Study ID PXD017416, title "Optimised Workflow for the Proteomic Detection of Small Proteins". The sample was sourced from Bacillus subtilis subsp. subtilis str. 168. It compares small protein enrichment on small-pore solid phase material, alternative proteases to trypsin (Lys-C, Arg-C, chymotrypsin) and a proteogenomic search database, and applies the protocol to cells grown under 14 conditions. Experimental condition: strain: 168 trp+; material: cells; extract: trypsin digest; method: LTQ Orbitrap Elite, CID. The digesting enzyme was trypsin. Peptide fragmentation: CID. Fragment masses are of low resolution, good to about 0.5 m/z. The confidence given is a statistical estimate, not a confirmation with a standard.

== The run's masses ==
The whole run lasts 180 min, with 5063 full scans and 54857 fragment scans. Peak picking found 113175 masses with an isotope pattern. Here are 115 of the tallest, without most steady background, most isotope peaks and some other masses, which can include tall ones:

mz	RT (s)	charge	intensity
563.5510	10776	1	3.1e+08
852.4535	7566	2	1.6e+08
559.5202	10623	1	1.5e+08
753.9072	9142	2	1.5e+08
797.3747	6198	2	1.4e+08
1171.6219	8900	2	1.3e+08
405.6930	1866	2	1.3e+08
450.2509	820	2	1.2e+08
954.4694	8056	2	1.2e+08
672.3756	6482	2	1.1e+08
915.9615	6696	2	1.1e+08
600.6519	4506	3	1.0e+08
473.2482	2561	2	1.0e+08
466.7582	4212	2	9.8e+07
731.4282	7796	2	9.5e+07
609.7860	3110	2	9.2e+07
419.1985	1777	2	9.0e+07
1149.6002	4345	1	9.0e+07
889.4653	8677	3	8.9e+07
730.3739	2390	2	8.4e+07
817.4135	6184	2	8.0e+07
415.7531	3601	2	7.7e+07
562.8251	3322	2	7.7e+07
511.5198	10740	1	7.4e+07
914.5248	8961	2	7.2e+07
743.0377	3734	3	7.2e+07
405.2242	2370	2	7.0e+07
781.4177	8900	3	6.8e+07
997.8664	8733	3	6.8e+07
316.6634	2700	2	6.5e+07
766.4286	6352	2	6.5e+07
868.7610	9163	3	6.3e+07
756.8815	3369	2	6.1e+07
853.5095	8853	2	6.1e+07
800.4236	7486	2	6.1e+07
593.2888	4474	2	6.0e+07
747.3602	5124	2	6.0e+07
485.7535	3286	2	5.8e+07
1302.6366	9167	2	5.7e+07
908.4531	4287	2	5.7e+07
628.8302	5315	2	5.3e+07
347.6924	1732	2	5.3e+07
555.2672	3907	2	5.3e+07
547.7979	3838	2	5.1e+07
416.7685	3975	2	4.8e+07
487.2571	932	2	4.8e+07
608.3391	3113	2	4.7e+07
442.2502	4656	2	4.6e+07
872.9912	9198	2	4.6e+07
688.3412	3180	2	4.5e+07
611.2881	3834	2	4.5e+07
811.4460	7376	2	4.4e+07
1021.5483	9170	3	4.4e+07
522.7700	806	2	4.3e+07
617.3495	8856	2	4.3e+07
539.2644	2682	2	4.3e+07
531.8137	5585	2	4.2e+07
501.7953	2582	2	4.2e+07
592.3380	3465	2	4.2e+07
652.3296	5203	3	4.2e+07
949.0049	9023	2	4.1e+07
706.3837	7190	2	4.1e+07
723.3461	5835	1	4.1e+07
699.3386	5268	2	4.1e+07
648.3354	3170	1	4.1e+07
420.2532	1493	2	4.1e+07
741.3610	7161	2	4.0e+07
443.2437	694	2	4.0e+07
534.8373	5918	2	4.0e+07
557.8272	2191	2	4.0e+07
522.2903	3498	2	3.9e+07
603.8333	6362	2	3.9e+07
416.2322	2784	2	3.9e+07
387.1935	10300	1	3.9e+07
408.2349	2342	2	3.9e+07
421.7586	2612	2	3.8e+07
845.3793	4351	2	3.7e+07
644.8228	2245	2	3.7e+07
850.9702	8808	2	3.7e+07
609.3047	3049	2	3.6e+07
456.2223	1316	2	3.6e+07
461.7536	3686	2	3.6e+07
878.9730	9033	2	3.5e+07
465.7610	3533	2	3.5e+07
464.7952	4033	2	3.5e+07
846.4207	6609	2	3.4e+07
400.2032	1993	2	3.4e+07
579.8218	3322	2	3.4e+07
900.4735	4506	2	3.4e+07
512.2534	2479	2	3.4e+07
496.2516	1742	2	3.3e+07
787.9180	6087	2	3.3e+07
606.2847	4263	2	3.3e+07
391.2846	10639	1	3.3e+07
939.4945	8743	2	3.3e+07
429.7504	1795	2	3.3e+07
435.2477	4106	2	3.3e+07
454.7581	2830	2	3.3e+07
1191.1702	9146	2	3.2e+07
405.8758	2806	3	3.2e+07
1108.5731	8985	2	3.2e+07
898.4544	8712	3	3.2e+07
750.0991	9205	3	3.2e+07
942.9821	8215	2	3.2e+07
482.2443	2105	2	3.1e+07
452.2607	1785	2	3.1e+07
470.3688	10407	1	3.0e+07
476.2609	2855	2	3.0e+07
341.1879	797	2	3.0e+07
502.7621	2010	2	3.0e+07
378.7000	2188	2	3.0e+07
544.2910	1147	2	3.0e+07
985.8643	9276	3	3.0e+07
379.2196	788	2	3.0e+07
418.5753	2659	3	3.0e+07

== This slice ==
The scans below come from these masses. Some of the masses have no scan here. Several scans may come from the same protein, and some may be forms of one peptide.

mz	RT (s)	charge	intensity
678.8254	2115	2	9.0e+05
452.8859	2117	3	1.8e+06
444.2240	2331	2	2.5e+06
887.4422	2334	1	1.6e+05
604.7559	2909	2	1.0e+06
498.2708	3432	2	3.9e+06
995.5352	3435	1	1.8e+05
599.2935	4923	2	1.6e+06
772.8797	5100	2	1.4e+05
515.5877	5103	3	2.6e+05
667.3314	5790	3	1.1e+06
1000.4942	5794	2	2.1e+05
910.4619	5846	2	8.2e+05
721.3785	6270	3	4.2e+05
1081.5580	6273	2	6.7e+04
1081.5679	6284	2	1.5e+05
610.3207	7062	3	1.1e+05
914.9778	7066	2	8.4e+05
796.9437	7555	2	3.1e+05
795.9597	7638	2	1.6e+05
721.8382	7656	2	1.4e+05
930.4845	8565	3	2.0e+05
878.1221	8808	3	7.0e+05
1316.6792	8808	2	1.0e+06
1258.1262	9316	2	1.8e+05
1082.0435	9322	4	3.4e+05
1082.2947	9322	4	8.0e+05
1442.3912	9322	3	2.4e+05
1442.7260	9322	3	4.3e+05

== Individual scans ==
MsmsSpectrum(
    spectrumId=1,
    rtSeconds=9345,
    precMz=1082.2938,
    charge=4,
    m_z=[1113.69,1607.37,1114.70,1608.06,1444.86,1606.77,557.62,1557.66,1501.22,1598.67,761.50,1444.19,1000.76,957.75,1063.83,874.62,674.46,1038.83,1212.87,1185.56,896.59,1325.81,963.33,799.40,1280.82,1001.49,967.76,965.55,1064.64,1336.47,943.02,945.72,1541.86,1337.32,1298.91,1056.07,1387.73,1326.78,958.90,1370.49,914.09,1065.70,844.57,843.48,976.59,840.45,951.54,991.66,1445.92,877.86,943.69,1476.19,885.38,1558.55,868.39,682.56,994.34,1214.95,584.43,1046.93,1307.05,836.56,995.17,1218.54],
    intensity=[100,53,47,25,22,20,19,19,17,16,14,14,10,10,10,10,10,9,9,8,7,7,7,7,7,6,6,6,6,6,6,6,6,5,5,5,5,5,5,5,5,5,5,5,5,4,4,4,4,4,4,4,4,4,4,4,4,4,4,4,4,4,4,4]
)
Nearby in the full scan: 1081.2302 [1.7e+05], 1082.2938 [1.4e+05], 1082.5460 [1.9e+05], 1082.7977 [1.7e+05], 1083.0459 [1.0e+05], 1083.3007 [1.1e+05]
Fragment ions:
| m/z | ion |
|---|---|
| 674.46 | y6 |
| 761.50 | y7 +S |
| 874.62 | y8 +I |
| 945.72 | y9 +A |
| 1113.69 | y11 +PA |
| 557.62 | y11(2+) |
| 1325.81 | y13 +LV |
| 965.55 | b9 |
| 1063.83 | b19(2+) |
| 1444.19 | b25(2+) |
| 1557.66 | b27(2+) +IL |
| 1606.77 | b28(2+) +V |
| 1212.87 | y12 or y22-NH3(2+) |
| 1598.67 | y29-H2O(2+) or b28-NH3(2+) |
| 1114.70 | y11 M+1 |
| 1326.78 | y13 M+1 |
Putative peptide: DSFGMVTNLFTDVITNEELLEKDC[Carbamidomethyl]DILVPAAISNQITAK picked at isotope +1, 50% / DSFGMVTNLFTDVITN[Deamidated]EELLEKDC[Carbamidomethyl]DILVPAAISNQITAK, 20% / DSFGMVTN[Deamidated]LFTDVITNEELLEKDC[Carbamidomethyl]DILVPAAISNQITAK, 5%

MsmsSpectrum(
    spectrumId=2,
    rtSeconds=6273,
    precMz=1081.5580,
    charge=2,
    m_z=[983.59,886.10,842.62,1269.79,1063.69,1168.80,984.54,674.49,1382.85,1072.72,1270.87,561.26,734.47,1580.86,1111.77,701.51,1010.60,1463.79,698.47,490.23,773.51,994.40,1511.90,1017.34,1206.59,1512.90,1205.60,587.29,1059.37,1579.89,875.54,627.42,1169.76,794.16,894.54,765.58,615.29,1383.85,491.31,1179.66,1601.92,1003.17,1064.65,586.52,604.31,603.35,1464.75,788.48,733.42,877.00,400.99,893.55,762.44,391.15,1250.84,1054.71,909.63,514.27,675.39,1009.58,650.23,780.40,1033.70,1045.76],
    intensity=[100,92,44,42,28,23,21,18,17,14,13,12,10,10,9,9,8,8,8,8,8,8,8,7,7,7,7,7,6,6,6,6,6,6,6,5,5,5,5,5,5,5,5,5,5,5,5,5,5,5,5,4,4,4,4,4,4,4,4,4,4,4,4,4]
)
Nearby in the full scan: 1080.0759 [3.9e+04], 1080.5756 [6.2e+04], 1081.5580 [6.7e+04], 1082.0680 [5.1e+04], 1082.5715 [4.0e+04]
Fragment ions:
| m/z | ion |
|---|---|
| 561.26 | y6 |
| 674.49 | y7 +L |
| 773.51 | y8 +V |
| 983.59 | y10 +PL |
| 1111.77 | y11 +K |
| 1168.80 | y12 +G |
| 1269.79 | y13 +T |
| 1382.85 | y14 +I |
| 765.58 | y15(2+) +F |
| 794.16 | y16(2+) +G |
| 842.62 | y17(2+) +P |
| 886.10 | y18(2+) +S |
| 1017.34 | y20(2+) +FD |
| 780.40 | b7 |
| 893.55 | b8 +I |
| 994.40 | b9 +T |
| 1179.66 | b11 +GK |
| 1601.92 | b15 |
| 1511.90 | y15-H2O |
| 615.29 | b6-H2O |
| 762.44 | b7-H2O |
| 875.54 | b8-H2O |
| 1072.72 | parent-H2O(2+) |
| 675.39 | y7 M+1 |
| 984.54 | y10 M+1 |
| 1169.76 | y12 M+1 |
| 1270.87 | y13 M+1 |
| 1383.85 | y14 M+1 |
Putative peptide: EFDSPGFITGKPLVLGGSQGR, 90%

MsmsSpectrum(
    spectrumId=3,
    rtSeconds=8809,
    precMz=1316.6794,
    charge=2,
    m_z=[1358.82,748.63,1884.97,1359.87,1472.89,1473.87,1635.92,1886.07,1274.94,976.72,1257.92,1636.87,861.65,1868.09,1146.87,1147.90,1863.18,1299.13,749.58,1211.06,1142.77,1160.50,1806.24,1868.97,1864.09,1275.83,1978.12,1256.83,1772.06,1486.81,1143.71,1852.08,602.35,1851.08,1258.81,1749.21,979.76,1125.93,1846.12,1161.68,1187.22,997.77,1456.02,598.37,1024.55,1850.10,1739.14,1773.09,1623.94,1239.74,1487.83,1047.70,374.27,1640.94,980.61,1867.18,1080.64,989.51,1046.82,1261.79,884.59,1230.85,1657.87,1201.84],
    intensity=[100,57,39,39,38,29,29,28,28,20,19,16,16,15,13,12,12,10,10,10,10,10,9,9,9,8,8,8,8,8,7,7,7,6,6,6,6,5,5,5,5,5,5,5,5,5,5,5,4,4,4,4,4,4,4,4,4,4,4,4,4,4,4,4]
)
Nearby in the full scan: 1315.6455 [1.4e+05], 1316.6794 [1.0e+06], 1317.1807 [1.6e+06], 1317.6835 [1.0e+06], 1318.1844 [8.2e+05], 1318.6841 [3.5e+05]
Fragment ions:
| m/z | ion |
|---|---|
| 748.63 | y6 |
| 861.65 | y7 +I |
| 976.72 | y8 +D |
| 1146.87 | y10 +GL |
| 1261.79 | y11 +D |
| 1358.82 | y12 +P |
| 1472.89 | y13 +N |
| 1635.92 | y14 +Y |
| 1749.21 | y15 +L |
| 1806.24 | y16 +G |
| 1863.18 | y17 +G |
| 1125.93 | y21(2+) |
| 1211.06 | y23(2+) +GI |
| 884.59 | b10 |
| 997.77 | b11 +L |
| 1160.50 | b12 +Y |
| 1274.94 | b13 +N |
| 1486.81 | b15 +PD |
| 1772.06 | b18 +GLD |
| 1884.97 | b19 +I |
| 1456.02 | y13-NH3 |
| 1846.12 | y17-NH3 |
| 1201.84 | y23-H2O(2+) |
| 979.76 | b11-H2O |
| 1142.77 | b12-H2O |
| 1256.83 | b13-H2O |
| 1257.92 | b13-NH3 |
| 1867.18 | b19-H2O |
| 1868.09 | b19-NH3 |
| 749.58 | y6 M+1 |
| 1161.68 | b12 M+1 |
| 1258.81 | b13-NH3 M+1 |
| 1275.83 | b13 M+1 |
| 1359.87 | y12 M+1 |
| 1473.87 | y13 M+1 |
| 1487.83 | b15 M+1 |
| 1636.87 | y14 M+1 |
| 1773.09 | b18 M+1 |
| 1864.09 | y17 M+1 |
| 1868.97 | b19-NH3 M+1 |
| 1886.07 | b19 M+1 |
Putative peptide: VIGISDANGGLYNPDGLDIPYLLDK, 50% / VIGISDANGGLYNPDGIDIPYLLDK, 50%

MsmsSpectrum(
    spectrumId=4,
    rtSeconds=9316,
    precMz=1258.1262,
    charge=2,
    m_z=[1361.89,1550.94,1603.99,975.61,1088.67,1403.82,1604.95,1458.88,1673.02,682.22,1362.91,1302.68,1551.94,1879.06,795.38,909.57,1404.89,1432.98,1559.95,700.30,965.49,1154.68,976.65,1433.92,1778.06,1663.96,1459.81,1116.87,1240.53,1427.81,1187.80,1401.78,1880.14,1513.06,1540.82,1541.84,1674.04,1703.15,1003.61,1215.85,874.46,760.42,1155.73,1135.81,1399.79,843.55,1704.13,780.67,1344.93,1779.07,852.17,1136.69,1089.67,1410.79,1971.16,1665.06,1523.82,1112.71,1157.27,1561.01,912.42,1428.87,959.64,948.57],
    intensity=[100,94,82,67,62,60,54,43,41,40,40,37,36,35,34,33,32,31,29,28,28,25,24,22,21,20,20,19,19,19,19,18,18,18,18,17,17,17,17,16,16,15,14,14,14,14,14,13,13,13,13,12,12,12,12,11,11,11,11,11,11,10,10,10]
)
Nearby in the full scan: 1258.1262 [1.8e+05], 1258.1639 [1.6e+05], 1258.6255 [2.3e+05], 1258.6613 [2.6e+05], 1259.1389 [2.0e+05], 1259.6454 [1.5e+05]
Fragment ions:
| m/z | ion |
|---|---|
| 760.42 | y6 |
| 874.46 | y7 +N |
| 975.61 | y8 +T |
| 1088.67 | y9 +I |
| 1187.80 | y10 +V |
| 1302.68 | y11 +D |
| 1403.82 | y12 +T |
| 1550.94 | y13 +F |
| 1663.96 | y14 +L |
| 1778.06 | y15 +N |
| 1879.06 | y16 +T |
| 1157.27 | y20(2+) |
| 965.49 | b9 |
| 1112.71 | b10 +F |
| 1427.81 | b13 +TDV |
| 1540.82 | b14 +I |
| 948.57 | b9-NH3 |
| 1410.79 | b13-NH3 |
| 1523.82 | b14-NH3 |
| 976.65 | y8 M+1 |
| 1089.67 | y9 M+1 |
| 1404.89 | y12 M+1 |
| 1428.87 | b13 M+1 |
| 1541.84 | b14 M+1 |
| 1551.94 | y13 M+1 |
| 1665.06 | y14 M+1 |
| 1779.07 | y15 M+1 |
| 1880.14 | y16 M+1 |
Putative peptide: DSFGMVTNLFTDVITNEELLEK, 90%

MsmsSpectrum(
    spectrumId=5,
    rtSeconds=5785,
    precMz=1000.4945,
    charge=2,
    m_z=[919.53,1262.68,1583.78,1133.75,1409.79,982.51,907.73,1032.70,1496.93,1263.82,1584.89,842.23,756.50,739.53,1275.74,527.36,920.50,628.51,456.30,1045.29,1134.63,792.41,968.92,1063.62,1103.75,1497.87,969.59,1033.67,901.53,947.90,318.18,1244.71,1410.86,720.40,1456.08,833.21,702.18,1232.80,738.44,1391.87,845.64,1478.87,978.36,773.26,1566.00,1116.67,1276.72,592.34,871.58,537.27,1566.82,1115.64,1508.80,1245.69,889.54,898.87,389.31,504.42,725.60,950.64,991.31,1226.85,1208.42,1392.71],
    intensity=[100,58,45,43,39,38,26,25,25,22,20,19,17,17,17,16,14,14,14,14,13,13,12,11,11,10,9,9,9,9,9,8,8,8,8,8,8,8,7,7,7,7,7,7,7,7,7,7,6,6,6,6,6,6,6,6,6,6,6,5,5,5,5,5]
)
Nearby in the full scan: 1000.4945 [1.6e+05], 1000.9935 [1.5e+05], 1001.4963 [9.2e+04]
Fragment ions:
| m/z | ion |
|---|---|
| 456.30 | y4 |
| 527.36 | y5 +A |
| 628.51 | y6 +T |
| 756.50 | y7 +Q |
| 919.53 | y8 +Y |
| 1032.70 | y9 +I |
| 1133.75 | y10 +T |
| 1262.68 | y11 +E |
| 1409.79 | y12 +F |
| 1496.93 | y13 +S |
| 1583.78 | y14 +S |
| 792.41 | y14(2+) |
| 842.23 | y15(2+) +V |
| 907.73 | y16(2+) +M |
| 318.18 | b3 +SVM |
| 504.42 | b5 +VS |
| 1244.71 | b11 |
| 739.53 | y7-NH3 |
| 901.53 | y8-H2O |
| 1115.64 | y10-H2O |
| 1116.67 | y10-NH3 |
| 1391.87 | y12-H2O |
| 1478.87 | y13-H2O |
| 1566.00 | y14-H2O |
| 720.40 | b7-H2O |
| 950.64 | b9-H2O |
| 1063.62 | b10-H2O |
| 1226.85 | b11-H2O |
| 389.31 | a4 |
| 920.50 | y8 M+1 |
| 1033.67 | y9 M+1 |
| 1134.63 | y10 M+1 |
| 1263.82 | y11 M+1 |
| 1410.86 | y12 M+1 |
| 1497.87 | y13 M+1 |
| 1584.89 | y14 M+1 |
Putative peptide: SVMVSSFETIYQTAATHK, 99%

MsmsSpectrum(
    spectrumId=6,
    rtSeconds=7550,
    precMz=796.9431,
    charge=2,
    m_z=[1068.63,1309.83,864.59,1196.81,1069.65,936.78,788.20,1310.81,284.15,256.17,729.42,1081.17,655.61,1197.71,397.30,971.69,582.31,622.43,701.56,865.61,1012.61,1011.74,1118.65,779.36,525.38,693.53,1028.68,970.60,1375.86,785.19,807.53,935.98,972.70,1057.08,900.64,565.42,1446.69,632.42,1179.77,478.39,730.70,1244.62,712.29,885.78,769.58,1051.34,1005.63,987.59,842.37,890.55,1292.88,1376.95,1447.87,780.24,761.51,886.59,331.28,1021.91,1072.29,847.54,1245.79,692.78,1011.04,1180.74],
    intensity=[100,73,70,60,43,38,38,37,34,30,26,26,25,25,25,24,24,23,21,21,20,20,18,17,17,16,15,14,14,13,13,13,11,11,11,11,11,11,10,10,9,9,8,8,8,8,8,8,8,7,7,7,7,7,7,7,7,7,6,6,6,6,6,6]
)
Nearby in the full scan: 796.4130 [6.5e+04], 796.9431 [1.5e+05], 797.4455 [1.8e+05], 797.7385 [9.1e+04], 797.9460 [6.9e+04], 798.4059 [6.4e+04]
Fragment ions:
| m/z | ion |
|---|---|
| 331.28 | y3 +LAK |
| 478.39 | y4 +F |
| 622.43 | y6 +GS |
| 693.53 | y7 +A |
| 807.53 | y8 +N |
| 864.59 | y9 +G |
| 1011.74 | y10 +F |
| 1068.63 | y11 +G |
| 1196.81 | y12 +Q |
| 1309.83 | y13 +I |
| 655.61 | y13(2+) |
| 284.15 | b2 +[Carbamidomethyl]-II |
| 397.30 | b3 +I |
| 525.38 | b4 +Q |
| 582.31 | b5 +G |
| 729.42 | b6 +F |
| 900.64 | b8 +GN |
| 971.69 | b9 +A |
| 1028.68 | b10 +G |
| 1375.86 | b13 +SFL |
| 1446.69 | b14 +A |
| 847.54 | y9-NH3 |
| 1292.88 | y13-NH3 |
| 769.58 | b7-NH3 |
| 1244.62 | b12-H2O |
| 256.17 | a2 |
| 701.56 | a6 |
| 565.42 | y5 or b5-NH3 |
| 712.29 | y14(2+) or b6-NH3 |
| 788.20 | parent-H2O(2+) |
| 865.61 | y9 M+1 |
| 972.70 | b9 M+1 |
| 1069.65 | y11 M+1 |
| 1197.71 | y12 M+1 |
| 1310.81 | y13 M+1 |
| 1376.95 | b13 M+1 |
| 1447.87 | b14 M+1 |
Putative peptide: [Carbamidomethyl]-IIIQGFGNAGSFLAK, 65%

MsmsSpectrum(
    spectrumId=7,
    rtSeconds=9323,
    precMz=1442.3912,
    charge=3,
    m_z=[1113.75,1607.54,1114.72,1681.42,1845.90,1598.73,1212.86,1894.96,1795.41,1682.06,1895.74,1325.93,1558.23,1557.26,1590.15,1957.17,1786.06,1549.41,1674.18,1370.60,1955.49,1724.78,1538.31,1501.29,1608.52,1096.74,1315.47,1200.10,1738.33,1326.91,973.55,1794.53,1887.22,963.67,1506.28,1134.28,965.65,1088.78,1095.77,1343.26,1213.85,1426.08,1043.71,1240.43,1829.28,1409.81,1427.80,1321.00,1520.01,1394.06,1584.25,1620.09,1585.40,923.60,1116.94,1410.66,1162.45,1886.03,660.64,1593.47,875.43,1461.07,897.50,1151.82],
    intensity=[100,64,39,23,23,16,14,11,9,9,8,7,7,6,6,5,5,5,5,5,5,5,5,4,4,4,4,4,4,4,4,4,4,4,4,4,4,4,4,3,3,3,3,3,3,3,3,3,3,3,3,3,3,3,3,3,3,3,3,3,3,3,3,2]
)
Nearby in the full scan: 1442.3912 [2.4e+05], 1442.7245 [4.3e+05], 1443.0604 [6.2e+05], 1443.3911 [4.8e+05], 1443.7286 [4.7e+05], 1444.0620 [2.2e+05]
Fragment ions:
| m/z | ion |
|---|---|
| 1113.75 | y11 |
| 1212.86 | y12 +V |
| 1325.93 | y13 +L |
| 1957.17 | y18 |
| 1043.71 | y19(2+) +E |
| 1607.54 | y29(2+) |
| 1794.53 | y32(2+) +NLF |
| 1894.96 | y34(2+) +VT |
| 965.65 | b9 |
| 1427.80 | b13 |
| 1096.74 | y11-NH3 |
| 1409.81 | b13-H2O |
| 1682.06 | b30-H2O(2+) |
| 1598.73 | y29-H2O(2+) or b28-NH3(2+) |
| 1114.72 | y11 M+1 |
| 1326.91 | y13 M+1 |
Putative peptide: DSFGMVTNLFTDVITNEELLEKDC[Carbamidomethyl]DILVPAAISNQITAK, 90%

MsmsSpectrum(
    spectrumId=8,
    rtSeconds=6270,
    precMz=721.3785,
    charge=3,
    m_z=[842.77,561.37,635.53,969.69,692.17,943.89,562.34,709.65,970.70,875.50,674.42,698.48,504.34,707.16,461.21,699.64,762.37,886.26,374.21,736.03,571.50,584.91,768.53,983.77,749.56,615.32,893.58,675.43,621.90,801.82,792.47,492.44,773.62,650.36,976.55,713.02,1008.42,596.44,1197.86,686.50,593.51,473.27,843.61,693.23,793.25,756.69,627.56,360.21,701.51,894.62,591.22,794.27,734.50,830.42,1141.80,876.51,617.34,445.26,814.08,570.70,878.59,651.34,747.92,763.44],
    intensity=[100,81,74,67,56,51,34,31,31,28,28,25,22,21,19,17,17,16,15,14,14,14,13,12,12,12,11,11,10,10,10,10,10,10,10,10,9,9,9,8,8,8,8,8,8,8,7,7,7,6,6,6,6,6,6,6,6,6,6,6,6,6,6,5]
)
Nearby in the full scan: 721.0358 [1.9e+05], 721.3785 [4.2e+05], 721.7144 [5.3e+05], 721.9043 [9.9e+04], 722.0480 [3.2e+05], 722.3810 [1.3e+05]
The same neutral mass as scan 2, at another charge and at about the same time. Recurring here: that scan's y6, y7, y8, y10, y17(2+) and y18(2+).
Fragment ions:
| m/z | ion |
|---|---|
| 360.21 | y3 +QGR |
| 504.34 | y5 +GS |
| 561.37 | y6 +G |
| 674.42 | y7 +L |
| 773.62 | y8 +V |
| 983.77 | y10 +PL |
| 492.44 | y10(2+) |
| 584.91 | y12(2+) +GK |
| 635.53 | y13(2+) +T |
| 692.17 | y14(2+) +I |
| 842.77 | y17(2+) +PGF |
| 886.26 | y18(2+) +S |
| 943.89 | y19(2+) +D |
| 801.82 | b15(2+) |
| 756.69 | y15-H2O(2+) |
| 374.21 | b3-H2O |
| 461.21 | b4-H2O |
| 615.32 | b6-H2O |
| 762.37 | b7-H2O |
| 875.50 | b8-H2O |
| 976.55 | b9-H2O |
| 686.50 | b13-H2O(2+) |
| 736.03 | b14-H2O(2+) |
| 792.47 | b15-H2O(2+) |
| 562.34 | y6 M+1 |
| 675.43 | y7 M+1 |
| 763.44 | b7-H2O M+1 |
| 876.51 | b8-H2O M+1 |
Putative peptide: EFDSPGFITGKPLVLGGSQGR, 99%

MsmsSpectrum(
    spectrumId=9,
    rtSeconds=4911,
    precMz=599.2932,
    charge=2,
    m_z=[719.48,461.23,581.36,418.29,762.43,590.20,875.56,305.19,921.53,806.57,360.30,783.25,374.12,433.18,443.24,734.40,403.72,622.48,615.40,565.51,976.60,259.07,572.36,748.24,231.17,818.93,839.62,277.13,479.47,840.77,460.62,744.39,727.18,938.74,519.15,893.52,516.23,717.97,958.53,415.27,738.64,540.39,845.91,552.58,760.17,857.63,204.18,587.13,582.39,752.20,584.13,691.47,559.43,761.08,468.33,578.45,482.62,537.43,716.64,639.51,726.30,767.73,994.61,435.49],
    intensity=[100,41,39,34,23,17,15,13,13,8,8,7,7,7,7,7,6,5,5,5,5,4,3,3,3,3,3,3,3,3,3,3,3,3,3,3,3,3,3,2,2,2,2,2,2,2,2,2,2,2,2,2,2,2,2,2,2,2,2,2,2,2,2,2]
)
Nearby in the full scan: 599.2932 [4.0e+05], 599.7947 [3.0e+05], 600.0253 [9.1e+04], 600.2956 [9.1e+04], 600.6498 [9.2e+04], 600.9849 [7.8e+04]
Compared with scan 2, this peptide measures about 964.53 Da lighter. Recurring here: scan 2's b8 and b9. Moved by the same mass: that scan's y12 to 204.18 (y2 here), y13 to 305.19 (y3 here), y14 to 418.29 (y4 here).
Fragment ions:
| m/z | ion |
|---|---|
| 204.18 | y2 +GK |
| 305.19 | y3 +T |
| 418.29 | y4 +I |
| 565.51 | y5 +F |
| 622.48 | y6 +G |
| 719.48 | y7 +P |
| 806.57 | y8 +S |
| 921.53 | y9 +D |
| 277.13 | b2 +EF |
| 893.52 | b8 |
| 994.61 | b9 +T |
| 259.07 | b2-H2O |
| 374.12 | b3-H2O |
| 615.40 | b6-H2O |
| 762.43 | b7-H2O |
| 875.56 | b8-H2O |
| 976.60 | b9-H2O |
| 461.23 | b4-H2O or y9(2+) |
| 590.20 | parent-H2O(2+) |
Putative peptide: EFDSPGFITGK, 99%

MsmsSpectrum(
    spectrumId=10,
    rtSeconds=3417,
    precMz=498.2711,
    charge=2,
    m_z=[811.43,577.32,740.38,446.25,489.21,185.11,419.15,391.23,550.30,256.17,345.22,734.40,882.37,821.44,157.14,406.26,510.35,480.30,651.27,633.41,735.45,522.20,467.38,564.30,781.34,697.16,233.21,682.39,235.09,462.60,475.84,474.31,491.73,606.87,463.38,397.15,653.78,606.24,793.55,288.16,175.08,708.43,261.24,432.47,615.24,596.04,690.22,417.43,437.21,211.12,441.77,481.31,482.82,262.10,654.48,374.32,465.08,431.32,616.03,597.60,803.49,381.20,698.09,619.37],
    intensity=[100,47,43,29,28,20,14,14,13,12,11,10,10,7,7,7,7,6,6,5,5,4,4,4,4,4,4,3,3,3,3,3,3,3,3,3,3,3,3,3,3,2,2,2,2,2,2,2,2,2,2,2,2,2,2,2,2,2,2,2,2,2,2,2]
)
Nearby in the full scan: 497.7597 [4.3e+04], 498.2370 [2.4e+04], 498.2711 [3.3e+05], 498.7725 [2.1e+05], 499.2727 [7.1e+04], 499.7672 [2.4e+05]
Fragment ions:
| m/z | ion |
|---|---|
| 175.08 | y1 +R |
| 288.16 | y2 +I |
| 345.22 | y3 +G |
| 446.25 | y4 +T |
| 577.32 | y5 +M |
| 740.38 | y6 +Y |
| 811.43 | y7 +A |
| 406.26 | y7(2+) |
| 882.37 | y8 +A |
| 441.77 | y8(2+) |
| 185.11 | b2 +LA |
| 256.17 | b3 +A |
| 419.15 | b4 +Y |
| 550.30 | b5 +M |
| 651.27 | b6 +T |
| 708.43 | b7 +G |
| 821.44 | b8 +I |
| 633.41 | b6-H2O |
| 391.23 | a4 |
| 489.21 | parent-H2O(2+) |
Putative peptide: LAAYMTGIR, 99%

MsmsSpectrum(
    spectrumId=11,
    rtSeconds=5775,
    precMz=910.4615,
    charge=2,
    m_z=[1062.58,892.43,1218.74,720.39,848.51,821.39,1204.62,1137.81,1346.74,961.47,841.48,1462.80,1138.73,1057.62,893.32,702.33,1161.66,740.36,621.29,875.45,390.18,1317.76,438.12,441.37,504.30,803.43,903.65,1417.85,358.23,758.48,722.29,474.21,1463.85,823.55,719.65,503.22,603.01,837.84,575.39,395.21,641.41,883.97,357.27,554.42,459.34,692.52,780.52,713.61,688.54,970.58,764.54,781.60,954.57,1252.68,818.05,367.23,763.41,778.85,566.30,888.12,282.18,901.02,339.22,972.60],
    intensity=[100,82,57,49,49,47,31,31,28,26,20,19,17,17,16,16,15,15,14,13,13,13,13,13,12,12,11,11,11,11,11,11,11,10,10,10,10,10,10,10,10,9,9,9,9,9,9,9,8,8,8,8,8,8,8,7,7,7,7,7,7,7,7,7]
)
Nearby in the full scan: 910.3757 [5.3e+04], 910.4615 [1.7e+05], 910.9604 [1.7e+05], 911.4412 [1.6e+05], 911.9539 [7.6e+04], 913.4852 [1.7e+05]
Fragment ions:
| m/z | ion |
|---|---|
| 575.39 | y5 |
| 688.54 | y6 +I |
| 848.51 | y7 +C[Carbamidomethyl] |
| 961.47 | y8 +I |
| 1062.58 | y9 +T |
| 1161.66 | y10 +V |
| 1218.74 | y11 +G |
| 1346.74 | y12 +Q |
| 1417.85 | y13 +A |
| 474.21 | b5 |
| 758.48 | b8 +QGV |
| 972.60 | b10 +TI |
| 641.41 | b7-H2O |
| 740.36 | b8-H2O |
| 841.48 | b9-H2O |
| 954.57 | b10-H2O |
Putative peptide: ETATAQGVTIC[Carbamidomethyl]IEEAVK, 99%

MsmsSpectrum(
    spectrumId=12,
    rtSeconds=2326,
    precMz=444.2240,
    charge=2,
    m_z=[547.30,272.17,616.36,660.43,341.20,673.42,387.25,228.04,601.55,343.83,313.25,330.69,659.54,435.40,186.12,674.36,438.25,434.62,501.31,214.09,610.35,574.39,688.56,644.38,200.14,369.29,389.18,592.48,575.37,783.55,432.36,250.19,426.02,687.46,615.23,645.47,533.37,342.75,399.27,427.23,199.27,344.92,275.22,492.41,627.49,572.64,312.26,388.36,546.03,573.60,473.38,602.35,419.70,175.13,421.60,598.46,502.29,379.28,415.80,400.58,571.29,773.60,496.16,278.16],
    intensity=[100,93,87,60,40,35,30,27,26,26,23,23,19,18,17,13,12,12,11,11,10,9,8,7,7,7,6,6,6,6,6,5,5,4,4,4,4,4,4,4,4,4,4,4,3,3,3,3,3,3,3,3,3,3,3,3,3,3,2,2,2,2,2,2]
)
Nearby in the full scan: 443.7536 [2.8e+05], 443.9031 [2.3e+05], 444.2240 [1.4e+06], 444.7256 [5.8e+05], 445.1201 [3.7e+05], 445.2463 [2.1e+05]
Fragment ions:
| m/z | ion |
|---|---|
| 175.13 | y1 +R |
| 272.17 | y2 +P |
| 387.25 | y3 +D |
| 547.30 | y4 +C[Carbamidomethyl] |
| 660.43 | y5 +I |
| 330.69 | y5(2+) |
| 228.04 | b3 +GGI |
| 341.20 | b4 +I |
| 501.31 | b5 +C[Carbamidomethyl] |
| 616.36 | b6 +D |
| 369.29 | y3-H2O |
| 200.14 | a3 |
| 313.25 | a4 |
| 435.40 | parent-H2O(2+) |
| 388.36 | y3 M+1 |
| 502.29 | b5 M+1 |
Putative peptide: GGIIC[Carbamidomethyl]DPR, 99%

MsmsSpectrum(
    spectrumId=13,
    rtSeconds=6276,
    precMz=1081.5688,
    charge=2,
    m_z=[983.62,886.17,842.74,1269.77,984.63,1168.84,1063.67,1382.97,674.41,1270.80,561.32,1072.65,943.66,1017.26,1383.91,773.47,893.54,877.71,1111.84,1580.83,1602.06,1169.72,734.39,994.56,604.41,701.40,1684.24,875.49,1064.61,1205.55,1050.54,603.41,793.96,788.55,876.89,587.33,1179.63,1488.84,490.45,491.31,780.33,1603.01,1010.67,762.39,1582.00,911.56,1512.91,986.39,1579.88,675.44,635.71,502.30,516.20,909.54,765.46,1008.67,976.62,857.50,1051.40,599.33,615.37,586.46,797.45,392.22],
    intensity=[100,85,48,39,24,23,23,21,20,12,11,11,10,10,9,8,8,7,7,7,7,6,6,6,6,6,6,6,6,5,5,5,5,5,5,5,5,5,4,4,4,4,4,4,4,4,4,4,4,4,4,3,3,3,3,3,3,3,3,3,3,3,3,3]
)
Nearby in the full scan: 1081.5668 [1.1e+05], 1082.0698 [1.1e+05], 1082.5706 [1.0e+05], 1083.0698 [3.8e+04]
The same neutral mass as scan 8, in a different charge state and at about the same time. The peaks in common include that scan's y6, y7, y8, y10, y17(2+), y18(2+) and y19(2+).
Fragment ions:
| m/z | ion |
|---|---|
| 561.32 | y6 |
| 674.41 | y7 +L |
| 773.47 | y8 +V |
| 983.62 | y10 +PL |
| 1111.84 | y11 +K |
| 1168.84 | y12 +G |
| 1269.77 | y13 +T |
| 1382.97 | y14 +I |
| 842.74 | y17(2+) +PGF |
| 886.17 | y18(2+) +S |
| 943.66 | y19(2+) +D |
| 1017.26 | y20(2+) +F |
| 392.22 | b3 +EFD |
| 780.33 | b7 |
| 893.54 | b8 +I |
| 994.56 | b9 +T |
| 1179.63 | b11 +GK |
| 1488.84 | b14 +PLV |
| 1602.06 | b15 +L |
| 1512.91 | y15-NH3 |
| 615.37 | b6-H2O |
| 762.39 | b7-H2O |
| 875.49 | b8-H2O |
| 976.62 | b9-H2O |
| 1072.65 | parent-H2O(2+) |
| 675.44 | y7 M+1 |
| 984.63 | y10 M+1 |
| 1169.72 | y12 M+1 |
| 1270.80 | y13 M+1 |
| 1383.91 | y14 M+1 |
| 1603.01 | b15 M+1 |
Putative peptide: EFDSPGFITGKPLVLGGSQGR, 99%

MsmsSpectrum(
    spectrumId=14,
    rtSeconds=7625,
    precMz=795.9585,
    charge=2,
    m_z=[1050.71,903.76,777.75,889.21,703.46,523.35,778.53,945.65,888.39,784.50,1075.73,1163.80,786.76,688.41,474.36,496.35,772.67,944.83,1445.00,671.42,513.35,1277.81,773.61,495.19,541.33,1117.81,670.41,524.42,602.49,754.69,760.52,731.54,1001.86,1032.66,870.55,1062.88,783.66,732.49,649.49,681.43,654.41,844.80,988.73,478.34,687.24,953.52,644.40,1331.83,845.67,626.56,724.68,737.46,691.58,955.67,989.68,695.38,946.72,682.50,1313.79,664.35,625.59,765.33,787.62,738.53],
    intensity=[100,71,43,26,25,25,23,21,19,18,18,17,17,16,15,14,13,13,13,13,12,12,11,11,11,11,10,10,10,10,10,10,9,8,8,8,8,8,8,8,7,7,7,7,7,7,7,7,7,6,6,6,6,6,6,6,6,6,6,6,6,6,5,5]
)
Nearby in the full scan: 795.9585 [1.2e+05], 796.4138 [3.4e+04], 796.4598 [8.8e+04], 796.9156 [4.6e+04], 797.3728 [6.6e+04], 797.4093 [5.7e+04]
Fragment ions:
| m/z | ion |
|---|---|
| 474.36 | y4 |
| 602.49 | y5 +Q |
| 703.46 | y6 +T |
| 903.76 | y8 +LS |
| 1050.71 | y9 +F |
| 1163.80 | y10 +L |
| 1277.81 | y11 +N |
| 731.54 | y13(2+) +AL |
| 541.33 | b5 |
| 688.41 | b6 +F |
| 888.39 | b8 +LS |
| 1331.83 | b12 |
| 1032.66 | y9-H2O |
| 523.35 | b5-H2O |
| 670.41 | b6-H2O |
| 671.42 | b6-NH3 |
| 784.50 | b7-NH3 |
| 870.55 | b8-H2O |
| 1313.79 | b12-H2O |
| 513.35 | a5 |
Putative peptide: EALNLFLSTQTIIK, 99%

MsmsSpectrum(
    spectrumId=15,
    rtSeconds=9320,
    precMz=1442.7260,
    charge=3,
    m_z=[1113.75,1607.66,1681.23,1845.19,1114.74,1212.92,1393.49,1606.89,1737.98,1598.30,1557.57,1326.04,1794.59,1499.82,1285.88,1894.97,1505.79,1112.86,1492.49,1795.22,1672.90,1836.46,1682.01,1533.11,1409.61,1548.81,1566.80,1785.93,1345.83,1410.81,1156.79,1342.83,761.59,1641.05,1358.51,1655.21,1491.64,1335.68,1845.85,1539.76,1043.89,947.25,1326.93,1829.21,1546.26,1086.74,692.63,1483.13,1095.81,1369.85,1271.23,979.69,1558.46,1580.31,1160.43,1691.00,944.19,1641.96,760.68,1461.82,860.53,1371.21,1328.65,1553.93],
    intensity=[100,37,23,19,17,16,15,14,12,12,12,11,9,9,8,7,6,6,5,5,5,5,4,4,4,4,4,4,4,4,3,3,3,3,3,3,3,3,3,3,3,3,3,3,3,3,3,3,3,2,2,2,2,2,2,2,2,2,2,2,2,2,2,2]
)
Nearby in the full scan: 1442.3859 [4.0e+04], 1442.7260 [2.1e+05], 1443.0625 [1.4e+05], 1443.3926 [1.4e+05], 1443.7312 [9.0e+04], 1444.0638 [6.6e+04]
Fragment ions:
| m/z | ion |
|---|---|
| 761.59 | y7 |
| 1113.75 | y11 |
| 1212.92 | y12 +V |
| 1326.04 | y13 +L |
| 1829.21 | y17 |
| 1043.89 | y19(2+) +EK |
| 1156.79 | y21(2+) +LL |
| 1285.88 | y23(2+) +EE |
| 1342.83 | y24(2+) +N |
| 1393.49 | y25(2+) +T |
| 1607.66 | y29(2+) |
| 1681.23 | y30(2+) +F |
| 1794.59 | y32(2+) +NL |
| 1845.19 | y33(2+) +T |
| 1894.97 | y34(2+) +V |
| 1112.86 | b10 |
| 1328.65 | b12 +TD |
| 1606.89 | b28(2+) |
| 1691.00 | b30(2+) +PA |
| 1114.74 | y11 M+1 |
| 1326.93 | y13 M+1 |
Putative peptide: DSFGMVTNLFTDVITNEELLEKDC[Carbamidomethyl]DILVPAAISNQITAK picked at isotope +1, 75% / DSFGMVTNLFTDVITN[Deamidated]EELLEKDC[Carbamidomethyl]DILVPAAISNQITAK, 20%

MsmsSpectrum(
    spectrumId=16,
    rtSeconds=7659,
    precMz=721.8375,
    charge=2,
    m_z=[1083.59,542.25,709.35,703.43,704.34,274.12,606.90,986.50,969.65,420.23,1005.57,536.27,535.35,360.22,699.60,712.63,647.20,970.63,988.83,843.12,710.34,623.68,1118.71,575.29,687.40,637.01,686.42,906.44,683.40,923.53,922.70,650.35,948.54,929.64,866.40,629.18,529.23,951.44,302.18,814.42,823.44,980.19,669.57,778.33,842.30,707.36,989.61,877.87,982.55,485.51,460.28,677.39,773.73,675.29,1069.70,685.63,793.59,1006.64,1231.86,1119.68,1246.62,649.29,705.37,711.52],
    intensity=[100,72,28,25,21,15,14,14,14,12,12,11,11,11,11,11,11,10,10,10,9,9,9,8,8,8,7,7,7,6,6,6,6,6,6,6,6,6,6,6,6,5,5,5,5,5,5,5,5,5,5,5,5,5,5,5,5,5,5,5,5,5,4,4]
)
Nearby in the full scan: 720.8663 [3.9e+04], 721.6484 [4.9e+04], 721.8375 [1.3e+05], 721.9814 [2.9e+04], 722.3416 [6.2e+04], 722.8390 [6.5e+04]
Fragment ions:
| m/z | ion |
|---|---|
| 683.40 | y5 |
| 814.42 | y6 +M |
| 929.64 | y7 +D |
| 986.50 | y8 +G |
| 1083.59 | y9 +P |
| 542.25 | y9(2+) |
| 1246.62 | y10 +Y |
| 623.68 | y10(2+) |
| 360.22 | b3 +[Delta:H(2)C(2)]-LGY |
| 629.18 | b6 +PGD |
| 923.53 | b8 +MY |
Putative peptide: [Delta:H(2)C(2)]-LGYPGDMYELMK, 80%

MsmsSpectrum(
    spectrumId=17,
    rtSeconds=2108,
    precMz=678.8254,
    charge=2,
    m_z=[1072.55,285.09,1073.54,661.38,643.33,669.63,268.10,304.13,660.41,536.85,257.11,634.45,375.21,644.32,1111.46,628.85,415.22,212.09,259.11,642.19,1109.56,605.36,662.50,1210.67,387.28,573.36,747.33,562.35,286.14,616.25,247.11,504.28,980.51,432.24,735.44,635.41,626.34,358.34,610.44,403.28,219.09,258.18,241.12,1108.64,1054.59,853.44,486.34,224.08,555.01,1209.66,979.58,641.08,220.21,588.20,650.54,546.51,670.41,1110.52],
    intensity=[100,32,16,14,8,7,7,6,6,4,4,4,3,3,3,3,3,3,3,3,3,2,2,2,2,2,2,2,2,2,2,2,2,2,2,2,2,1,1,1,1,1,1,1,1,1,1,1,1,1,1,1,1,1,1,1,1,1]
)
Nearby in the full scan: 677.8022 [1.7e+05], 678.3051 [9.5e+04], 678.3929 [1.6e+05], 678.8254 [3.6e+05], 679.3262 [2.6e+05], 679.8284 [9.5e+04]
Fragment ions:
| m/z | ion |
|---|---|
| 375.21 | y3 +EVK |
| 1072.55 | y9 |
| 536.85 | y9(2+) |
| 605.36 | y10(2+) +H |
| 285.09 | b2 +FH |
| 1111.46 | b9 |
| 268.10 | b2-NH3 |
| 257.11 | a2 |
| 1073.54 | y9 M+1 |
Putative peptide: FHPEVNEEEVK, 99%

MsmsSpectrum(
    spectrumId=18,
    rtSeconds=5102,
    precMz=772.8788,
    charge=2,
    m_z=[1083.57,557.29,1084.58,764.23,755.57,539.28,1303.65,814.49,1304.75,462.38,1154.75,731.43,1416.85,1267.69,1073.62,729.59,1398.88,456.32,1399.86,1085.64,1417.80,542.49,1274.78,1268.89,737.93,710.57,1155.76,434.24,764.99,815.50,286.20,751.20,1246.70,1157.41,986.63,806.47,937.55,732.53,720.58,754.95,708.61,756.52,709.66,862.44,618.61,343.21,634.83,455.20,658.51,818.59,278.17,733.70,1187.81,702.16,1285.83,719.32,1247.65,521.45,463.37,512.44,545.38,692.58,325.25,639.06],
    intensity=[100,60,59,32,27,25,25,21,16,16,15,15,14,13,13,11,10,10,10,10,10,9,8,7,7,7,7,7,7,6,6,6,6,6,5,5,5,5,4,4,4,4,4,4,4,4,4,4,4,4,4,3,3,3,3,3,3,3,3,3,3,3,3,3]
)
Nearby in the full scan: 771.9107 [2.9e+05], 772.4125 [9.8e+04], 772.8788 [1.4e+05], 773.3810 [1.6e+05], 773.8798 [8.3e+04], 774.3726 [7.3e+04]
Fragment ions:
| m/z | ion |
|---|---|
| 278.17 | y2 +MK |
| 814.49 | y6 |
| 986.63 | y8 +GD |
| 1083.57 | y9 +P |
| 1246.70 | y10 +Y |
| 1303.65 | y11 +G |
| 1416.85 | y12 +L |
| 462.38 | b4 |
| 731.43 | b7 +PGD |
| 862.44 | b8 +M |
| 1154.75 | b10 +YE |
| 1267.69 | b11 +L |
| 1398.88 | b12 +M |
| 456.32 | y7-H2O(2+) |
| 542.49 | y9(2+) or b5-NH3 |
| 764.23 | parent-H2O(2+) |
| 463.37 | b4 M+1 |
| 732.53 | b7 M+1 |
| 815.50 | y6 M+1 |
| 1084.58 | y9 M+1 |
| 1155.76 | b10 M+1 |
| 1247.65 | y10 M+1 |
| 1304.75 | y11 M+1 |
| 1399.86 | b12 M+1 |
| 1417.80 | y12 M+1 |
Putative peptide: KLGYPGDMYELMK, 99%

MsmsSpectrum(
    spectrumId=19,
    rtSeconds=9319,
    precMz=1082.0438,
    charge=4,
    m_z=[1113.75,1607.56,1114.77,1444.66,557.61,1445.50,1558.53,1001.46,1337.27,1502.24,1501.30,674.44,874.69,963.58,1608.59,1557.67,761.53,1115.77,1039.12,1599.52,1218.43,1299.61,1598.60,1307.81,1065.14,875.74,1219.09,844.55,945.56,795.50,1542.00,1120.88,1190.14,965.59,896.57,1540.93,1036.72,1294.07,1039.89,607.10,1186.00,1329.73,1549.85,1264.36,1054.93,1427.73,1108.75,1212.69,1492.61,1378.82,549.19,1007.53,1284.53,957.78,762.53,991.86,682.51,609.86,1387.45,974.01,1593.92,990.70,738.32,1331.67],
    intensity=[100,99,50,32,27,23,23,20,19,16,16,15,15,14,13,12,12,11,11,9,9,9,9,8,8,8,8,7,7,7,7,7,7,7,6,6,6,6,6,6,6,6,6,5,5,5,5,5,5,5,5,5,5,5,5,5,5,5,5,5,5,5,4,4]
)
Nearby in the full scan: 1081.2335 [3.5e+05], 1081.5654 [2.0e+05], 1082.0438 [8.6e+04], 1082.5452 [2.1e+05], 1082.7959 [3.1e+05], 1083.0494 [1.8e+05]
Same neutral mass as scan 7, at another charge and at about the same time. Recurring here: scan 7's b9, b13, y11 and y29(2+).
Fragment ions:
| m/z | ion |
|---|---|
| 674.44 | y6 |
| 761.53 | y7 +S |
| 874.69 | y8 +I |
| 945.56 | y9 +A |
| 1113.75 | y11 +PA |
| 557.61 | y11(2+) |
| 607.10 | y12(2+) +V |
| 1607.56 | y29(2+) |
| 738.32 | b7 |
| 965.59 | b9 +NL |
| 1427.73 | b13 |
| 1540.93 | b14 +I |
| 1557.67 | b27(2+) |
| 1307.81 | y13-H2O |
| 762.53 | y7 M+1 |
| 875.74 | y8 M+1 |
| 1114.77 | y11 M+1 |
| 1542.00 | b14 M+1 |
Putative peptide: DSFGMVTNLFTDVITNEELLEKDC[Carbamidomethyl]DILVPAAISNQITAK, 90%

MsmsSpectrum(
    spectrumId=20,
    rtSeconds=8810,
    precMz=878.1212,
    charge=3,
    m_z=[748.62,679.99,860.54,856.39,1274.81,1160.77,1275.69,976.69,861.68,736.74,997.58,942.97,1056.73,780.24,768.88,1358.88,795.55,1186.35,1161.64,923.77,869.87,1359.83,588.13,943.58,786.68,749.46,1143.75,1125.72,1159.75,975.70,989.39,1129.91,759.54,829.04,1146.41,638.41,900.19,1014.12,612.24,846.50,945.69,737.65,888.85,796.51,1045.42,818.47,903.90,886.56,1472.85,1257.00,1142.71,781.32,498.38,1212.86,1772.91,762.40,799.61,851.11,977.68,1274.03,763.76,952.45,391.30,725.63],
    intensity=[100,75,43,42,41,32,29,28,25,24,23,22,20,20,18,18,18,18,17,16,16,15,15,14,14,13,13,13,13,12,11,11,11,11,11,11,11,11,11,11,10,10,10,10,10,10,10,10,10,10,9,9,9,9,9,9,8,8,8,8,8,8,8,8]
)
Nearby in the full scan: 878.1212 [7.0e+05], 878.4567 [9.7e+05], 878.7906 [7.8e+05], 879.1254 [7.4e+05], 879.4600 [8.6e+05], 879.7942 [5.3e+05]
Fragment ions:
| m/z | ion |
|---|---|
| 748.62 | y6 |
| 861.68 | y7 +I |
| 976.69 | y8 +D |
| 1358.88 | y12 |
| 679.99 | y12(2+) |
| 1472.85 | y13 +N |
| 818.47 | y14(2+) +Y |
| 903.90 | y16(2+) +GL |
| 989.39 | y18(2+) +NG |
| 1125.72 | y21(2+) +SDA |
| 997.58 | b11 |
| 1160.77 | b12 +Y |
| 1274.81 | b13 +N |
| 829.04 | b17(2+) |
| 886.56 | b18(2+) +D |
| 1129.91 | b22(2+) |
| 1186.35 | b23(2+) +L |
| 1142.71 | b12-H2O |
| 1143.75 | b12-NH3 |
| 763.76 | b16-H2O(2+) |
| 799.61 | a9 |
| 749.46 | y6 M+1 |
| 977.68 | y8 M+1 |
| 1161.64 | b12 M+1 |
| 1275.69 | b13 M+1 |
| 1359.83 | y12 M+1 |
Putative peptide: VIGISDANGGLYNPDGLDIPYLLDK, 45% / VIGISDANGGLYNPDGIDIPYLLDK, 45%

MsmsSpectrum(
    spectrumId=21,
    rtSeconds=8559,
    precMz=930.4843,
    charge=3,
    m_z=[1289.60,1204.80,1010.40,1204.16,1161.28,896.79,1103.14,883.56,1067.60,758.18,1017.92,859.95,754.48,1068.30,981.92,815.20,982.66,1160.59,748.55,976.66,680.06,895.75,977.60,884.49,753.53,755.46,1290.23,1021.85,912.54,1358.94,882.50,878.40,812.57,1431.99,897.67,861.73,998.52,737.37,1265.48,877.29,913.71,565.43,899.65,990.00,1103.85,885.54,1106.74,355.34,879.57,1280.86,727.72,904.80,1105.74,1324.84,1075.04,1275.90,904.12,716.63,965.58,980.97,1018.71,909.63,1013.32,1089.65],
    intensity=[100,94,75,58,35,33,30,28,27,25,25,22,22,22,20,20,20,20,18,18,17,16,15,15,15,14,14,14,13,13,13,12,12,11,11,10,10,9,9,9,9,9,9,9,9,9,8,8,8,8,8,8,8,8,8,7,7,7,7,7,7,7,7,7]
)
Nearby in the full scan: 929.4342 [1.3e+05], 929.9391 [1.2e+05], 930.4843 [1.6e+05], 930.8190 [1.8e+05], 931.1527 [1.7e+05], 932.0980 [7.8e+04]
Fragment ions:
| m/z | ion |
|---|---|
| 758.18 | y13(2+) |
| 815.20 | y14(2+) +N |
| 896.79 | y15(2+) +Y |
| 981.92 | y17(2+) +GL |
| 1010.40 | y18(2+) +G |
| 1067.60 | y19(2+) +N[Deamidated] |
| 1103.14 | y20(2+) +A |
| 1160.59 | y21(2+) +D |
| 1204.16 | y22(2+) +S |
| 1289.60 | y24(2+) +GI |
| 859.95 | y24(3+) |
| 998.52 | b11 |
Putative peptide: VIGISDAN[Deamidated]GGLYNPDGLDIPYLLDKR, 40% / VIGISDAN[Deamidated]GGLYNPDGIDIPYLLDKR, 40%

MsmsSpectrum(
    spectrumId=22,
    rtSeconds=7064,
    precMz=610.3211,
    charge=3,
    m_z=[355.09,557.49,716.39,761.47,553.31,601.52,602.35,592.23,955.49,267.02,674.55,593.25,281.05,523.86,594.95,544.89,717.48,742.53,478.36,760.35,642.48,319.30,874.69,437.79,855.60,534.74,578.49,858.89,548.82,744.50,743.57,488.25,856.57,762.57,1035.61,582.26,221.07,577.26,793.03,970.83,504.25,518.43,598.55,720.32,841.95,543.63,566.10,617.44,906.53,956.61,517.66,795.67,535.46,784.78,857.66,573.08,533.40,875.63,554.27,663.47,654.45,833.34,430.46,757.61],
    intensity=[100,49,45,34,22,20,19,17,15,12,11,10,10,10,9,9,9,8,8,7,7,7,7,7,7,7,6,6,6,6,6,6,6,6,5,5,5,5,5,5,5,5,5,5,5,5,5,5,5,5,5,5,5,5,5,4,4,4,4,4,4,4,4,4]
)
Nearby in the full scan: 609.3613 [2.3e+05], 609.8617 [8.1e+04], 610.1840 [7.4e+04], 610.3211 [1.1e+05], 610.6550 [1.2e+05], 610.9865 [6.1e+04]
Relative to scan 19, this peptide measures about 2496.20 Da lighter. Shared peaks include that scan's y6, y7, y8 and y11(2+).
Fragment ions:
| m/z | ion |
|---|---|
| 319.30 | y3 +TAK |
| 281.05 | y5(2+) +QI |
| 674.55 | y6 +N |
| 761.47 | y7 +S |
| 874.69 | y8 +I |
| 437.79 | y8(2+) |
| 557.49 | y11(2+) +PAA |
| 663.47 | y13(2+) +LV |
| 504.25 | b4 |
| 617.44 | b5 +L |
| 716.39 | b6 +V |
| 955.49 | b9 +PAA |
| 478.36 | b9(2+) |
| 841.95 | b16(2+) |
| 744.50 | y7-NH3 |
| 717.48 | b6 M+1 |
| 762.57 | y7 M+1 |
| 875.63 | y8 M+1 |
| 956.61 | b9 M+1 |
Putative peptide: DC[Carbamidomethyl]DILVPAAISNQITAK, 99%

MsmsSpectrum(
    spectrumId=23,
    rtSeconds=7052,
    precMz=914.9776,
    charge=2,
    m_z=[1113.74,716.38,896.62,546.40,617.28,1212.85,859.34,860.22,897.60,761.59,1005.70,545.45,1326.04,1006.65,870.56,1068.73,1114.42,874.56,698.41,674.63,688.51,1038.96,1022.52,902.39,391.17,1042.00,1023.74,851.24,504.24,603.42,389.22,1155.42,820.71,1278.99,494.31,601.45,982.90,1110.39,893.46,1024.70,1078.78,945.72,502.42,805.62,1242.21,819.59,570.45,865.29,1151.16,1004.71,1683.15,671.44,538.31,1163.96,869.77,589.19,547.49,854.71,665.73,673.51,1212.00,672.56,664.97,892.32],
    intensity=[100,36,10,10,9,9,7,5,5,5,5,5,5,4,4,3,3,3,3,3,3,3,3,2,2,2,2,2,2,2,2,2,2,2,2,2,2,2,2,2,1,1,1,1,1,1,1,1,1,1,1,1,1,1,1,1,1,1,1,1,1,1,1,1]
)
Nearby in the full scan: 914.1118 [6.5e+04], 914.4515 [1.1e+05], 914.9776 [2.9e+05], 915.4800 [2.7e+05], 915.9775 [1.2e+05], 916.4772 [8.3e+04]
Same neutral mass as scan 22, in a different charge state and at about the same time. Shared peaks include that scan's b4, b5, b6, y6, y7 and y8.
Fragment ions:
| m/z | ion |
|---|---|
| 674.63 | y6 |
| 761.59 | y7 +S |
| 874.56 | y8 +I |
| 1113.74 | y11 +PAA |
| 1212.85 | y12 +V |
| 1326.04 | y13 +L |
| 391.17 | b3 +DC[Carbamidomethyl]D |
| 504.24 | b4 +I |
| 617.28 | b5 +L |
| 716.38 | b6 +V |
| 1068.73 | b10 |
| 698.41 | b6-H2O |
| 688.51 | a6 |
Putative peptide: DC[Carbamidomethyl]DILVPAAISNQITAK, 99%

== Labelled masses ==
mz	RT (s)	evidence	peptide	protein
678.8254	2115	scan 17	FHPEVNEEEVK	rocG
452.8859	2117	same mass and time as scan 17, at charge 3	FHPEVNEEEVK	rocG
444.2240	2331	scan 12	GGIIC[Carbamidomethyl]DPR	rocG
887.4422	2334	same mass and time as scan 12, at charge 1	GGIIC[Carbamidomethyl]DPR	rocG
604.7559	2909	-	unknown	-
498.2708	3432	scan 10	LAAYMTGIR	rocG
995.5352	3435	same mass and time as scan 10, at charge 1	LAAYMTGIR	rocG
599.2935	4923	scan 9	EFDSPGFITGK	rocG
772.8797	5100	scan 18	KLGYPGDMYELMK	rocG
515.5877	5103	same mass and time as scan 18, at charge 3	KLGYPGDMYELMK	rocG
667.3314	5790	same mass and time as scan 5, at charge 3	SVMVSSFETIYQTAATHK	rocG
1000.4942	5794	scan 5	SVMVSSFETIYQTAATHK	rocG
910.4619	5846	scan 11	ETATAQGVTIC[Carbamidomethyl]IEEAVK	rocG
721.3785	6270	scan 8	EFDSPGFITGKPLVLGGSQGR	rocG
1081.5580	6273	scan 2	EFDSPGFITGKPLVLGGSQGR	rocG
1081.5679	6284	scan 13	EFDSPGFITGKPLVLGGSQGR	rocG
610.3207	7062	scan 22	DC[Carbamidomethyl]DILVPAAISNQITAK	rocG
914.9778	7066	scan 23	DC[Carbamidomethyl]DILVPAAISNQITAK	rocG
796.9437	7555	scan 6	[Carbamidomethyl]-IIIQGFGNAGSFLAK (uncertain)	rocG, if the peptide is right
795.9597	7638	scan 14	EALNLFLSTQTIIK	rocG
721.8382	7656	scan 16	[Delta:H(2)C(2)]-LGYPGDMYELMK (uncertain)	rocG, if the peptide is right
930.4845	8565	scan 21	VIGISDAN[Deamidated]GGLYNPDGLDIPYLLDKR (I or L uncertain)	rocG
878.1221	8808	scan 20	VIGISDANGGLYNPDGLDIPYLLDK (I or L uncertain)	rocG
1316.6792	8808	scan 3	VIGISDANGGLYNPDGLDIPYLLDK (I or L uncertain)	rocG
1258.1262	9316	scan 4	DSFGMVTNLFTDVITNEELLEK	rocG
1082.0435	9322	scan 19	DSFGMVTNLFTDVITNEELLEKDC[Carbamidomethyl]DILVPAAISNQITAK	rocG
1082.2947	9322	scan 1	DSFGMVTNLFTDVITNEELLEKDC[Carbamidomethyl]DILVPAAISNQITAK picked at isotope +1 (only a guess)	rocG, if the peptide is right
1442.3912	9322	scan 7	DSFGMVTNLFTDVITNEELLEKDC[Carbamidomethyl]DILVPAAISNQITAK	rocG
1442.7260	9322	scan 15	DSFGMVTNLFTDVITNEELLEKDC[Carbamidomethyl]DILVPAAISNQITAK picked at isotope +1 (uncertain)	rocG

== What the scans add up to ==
- Scans 2, 3, 4, 5, 7, 8, 9, 10, 11, 12, 13, 14, 15, 17, 18, 19, 20, 21, 22 and 23: 14 peptides of Catabolic NAD-specific glutamate dehydrogenase RocG (rocG, P39633). These scans cover residues 13-26, 31-43, 85-95, 117-124, 176-213, 247-311, 382-399 and 404-412 of its 424 residues. Scans 1, 6 and 16 may belong here too.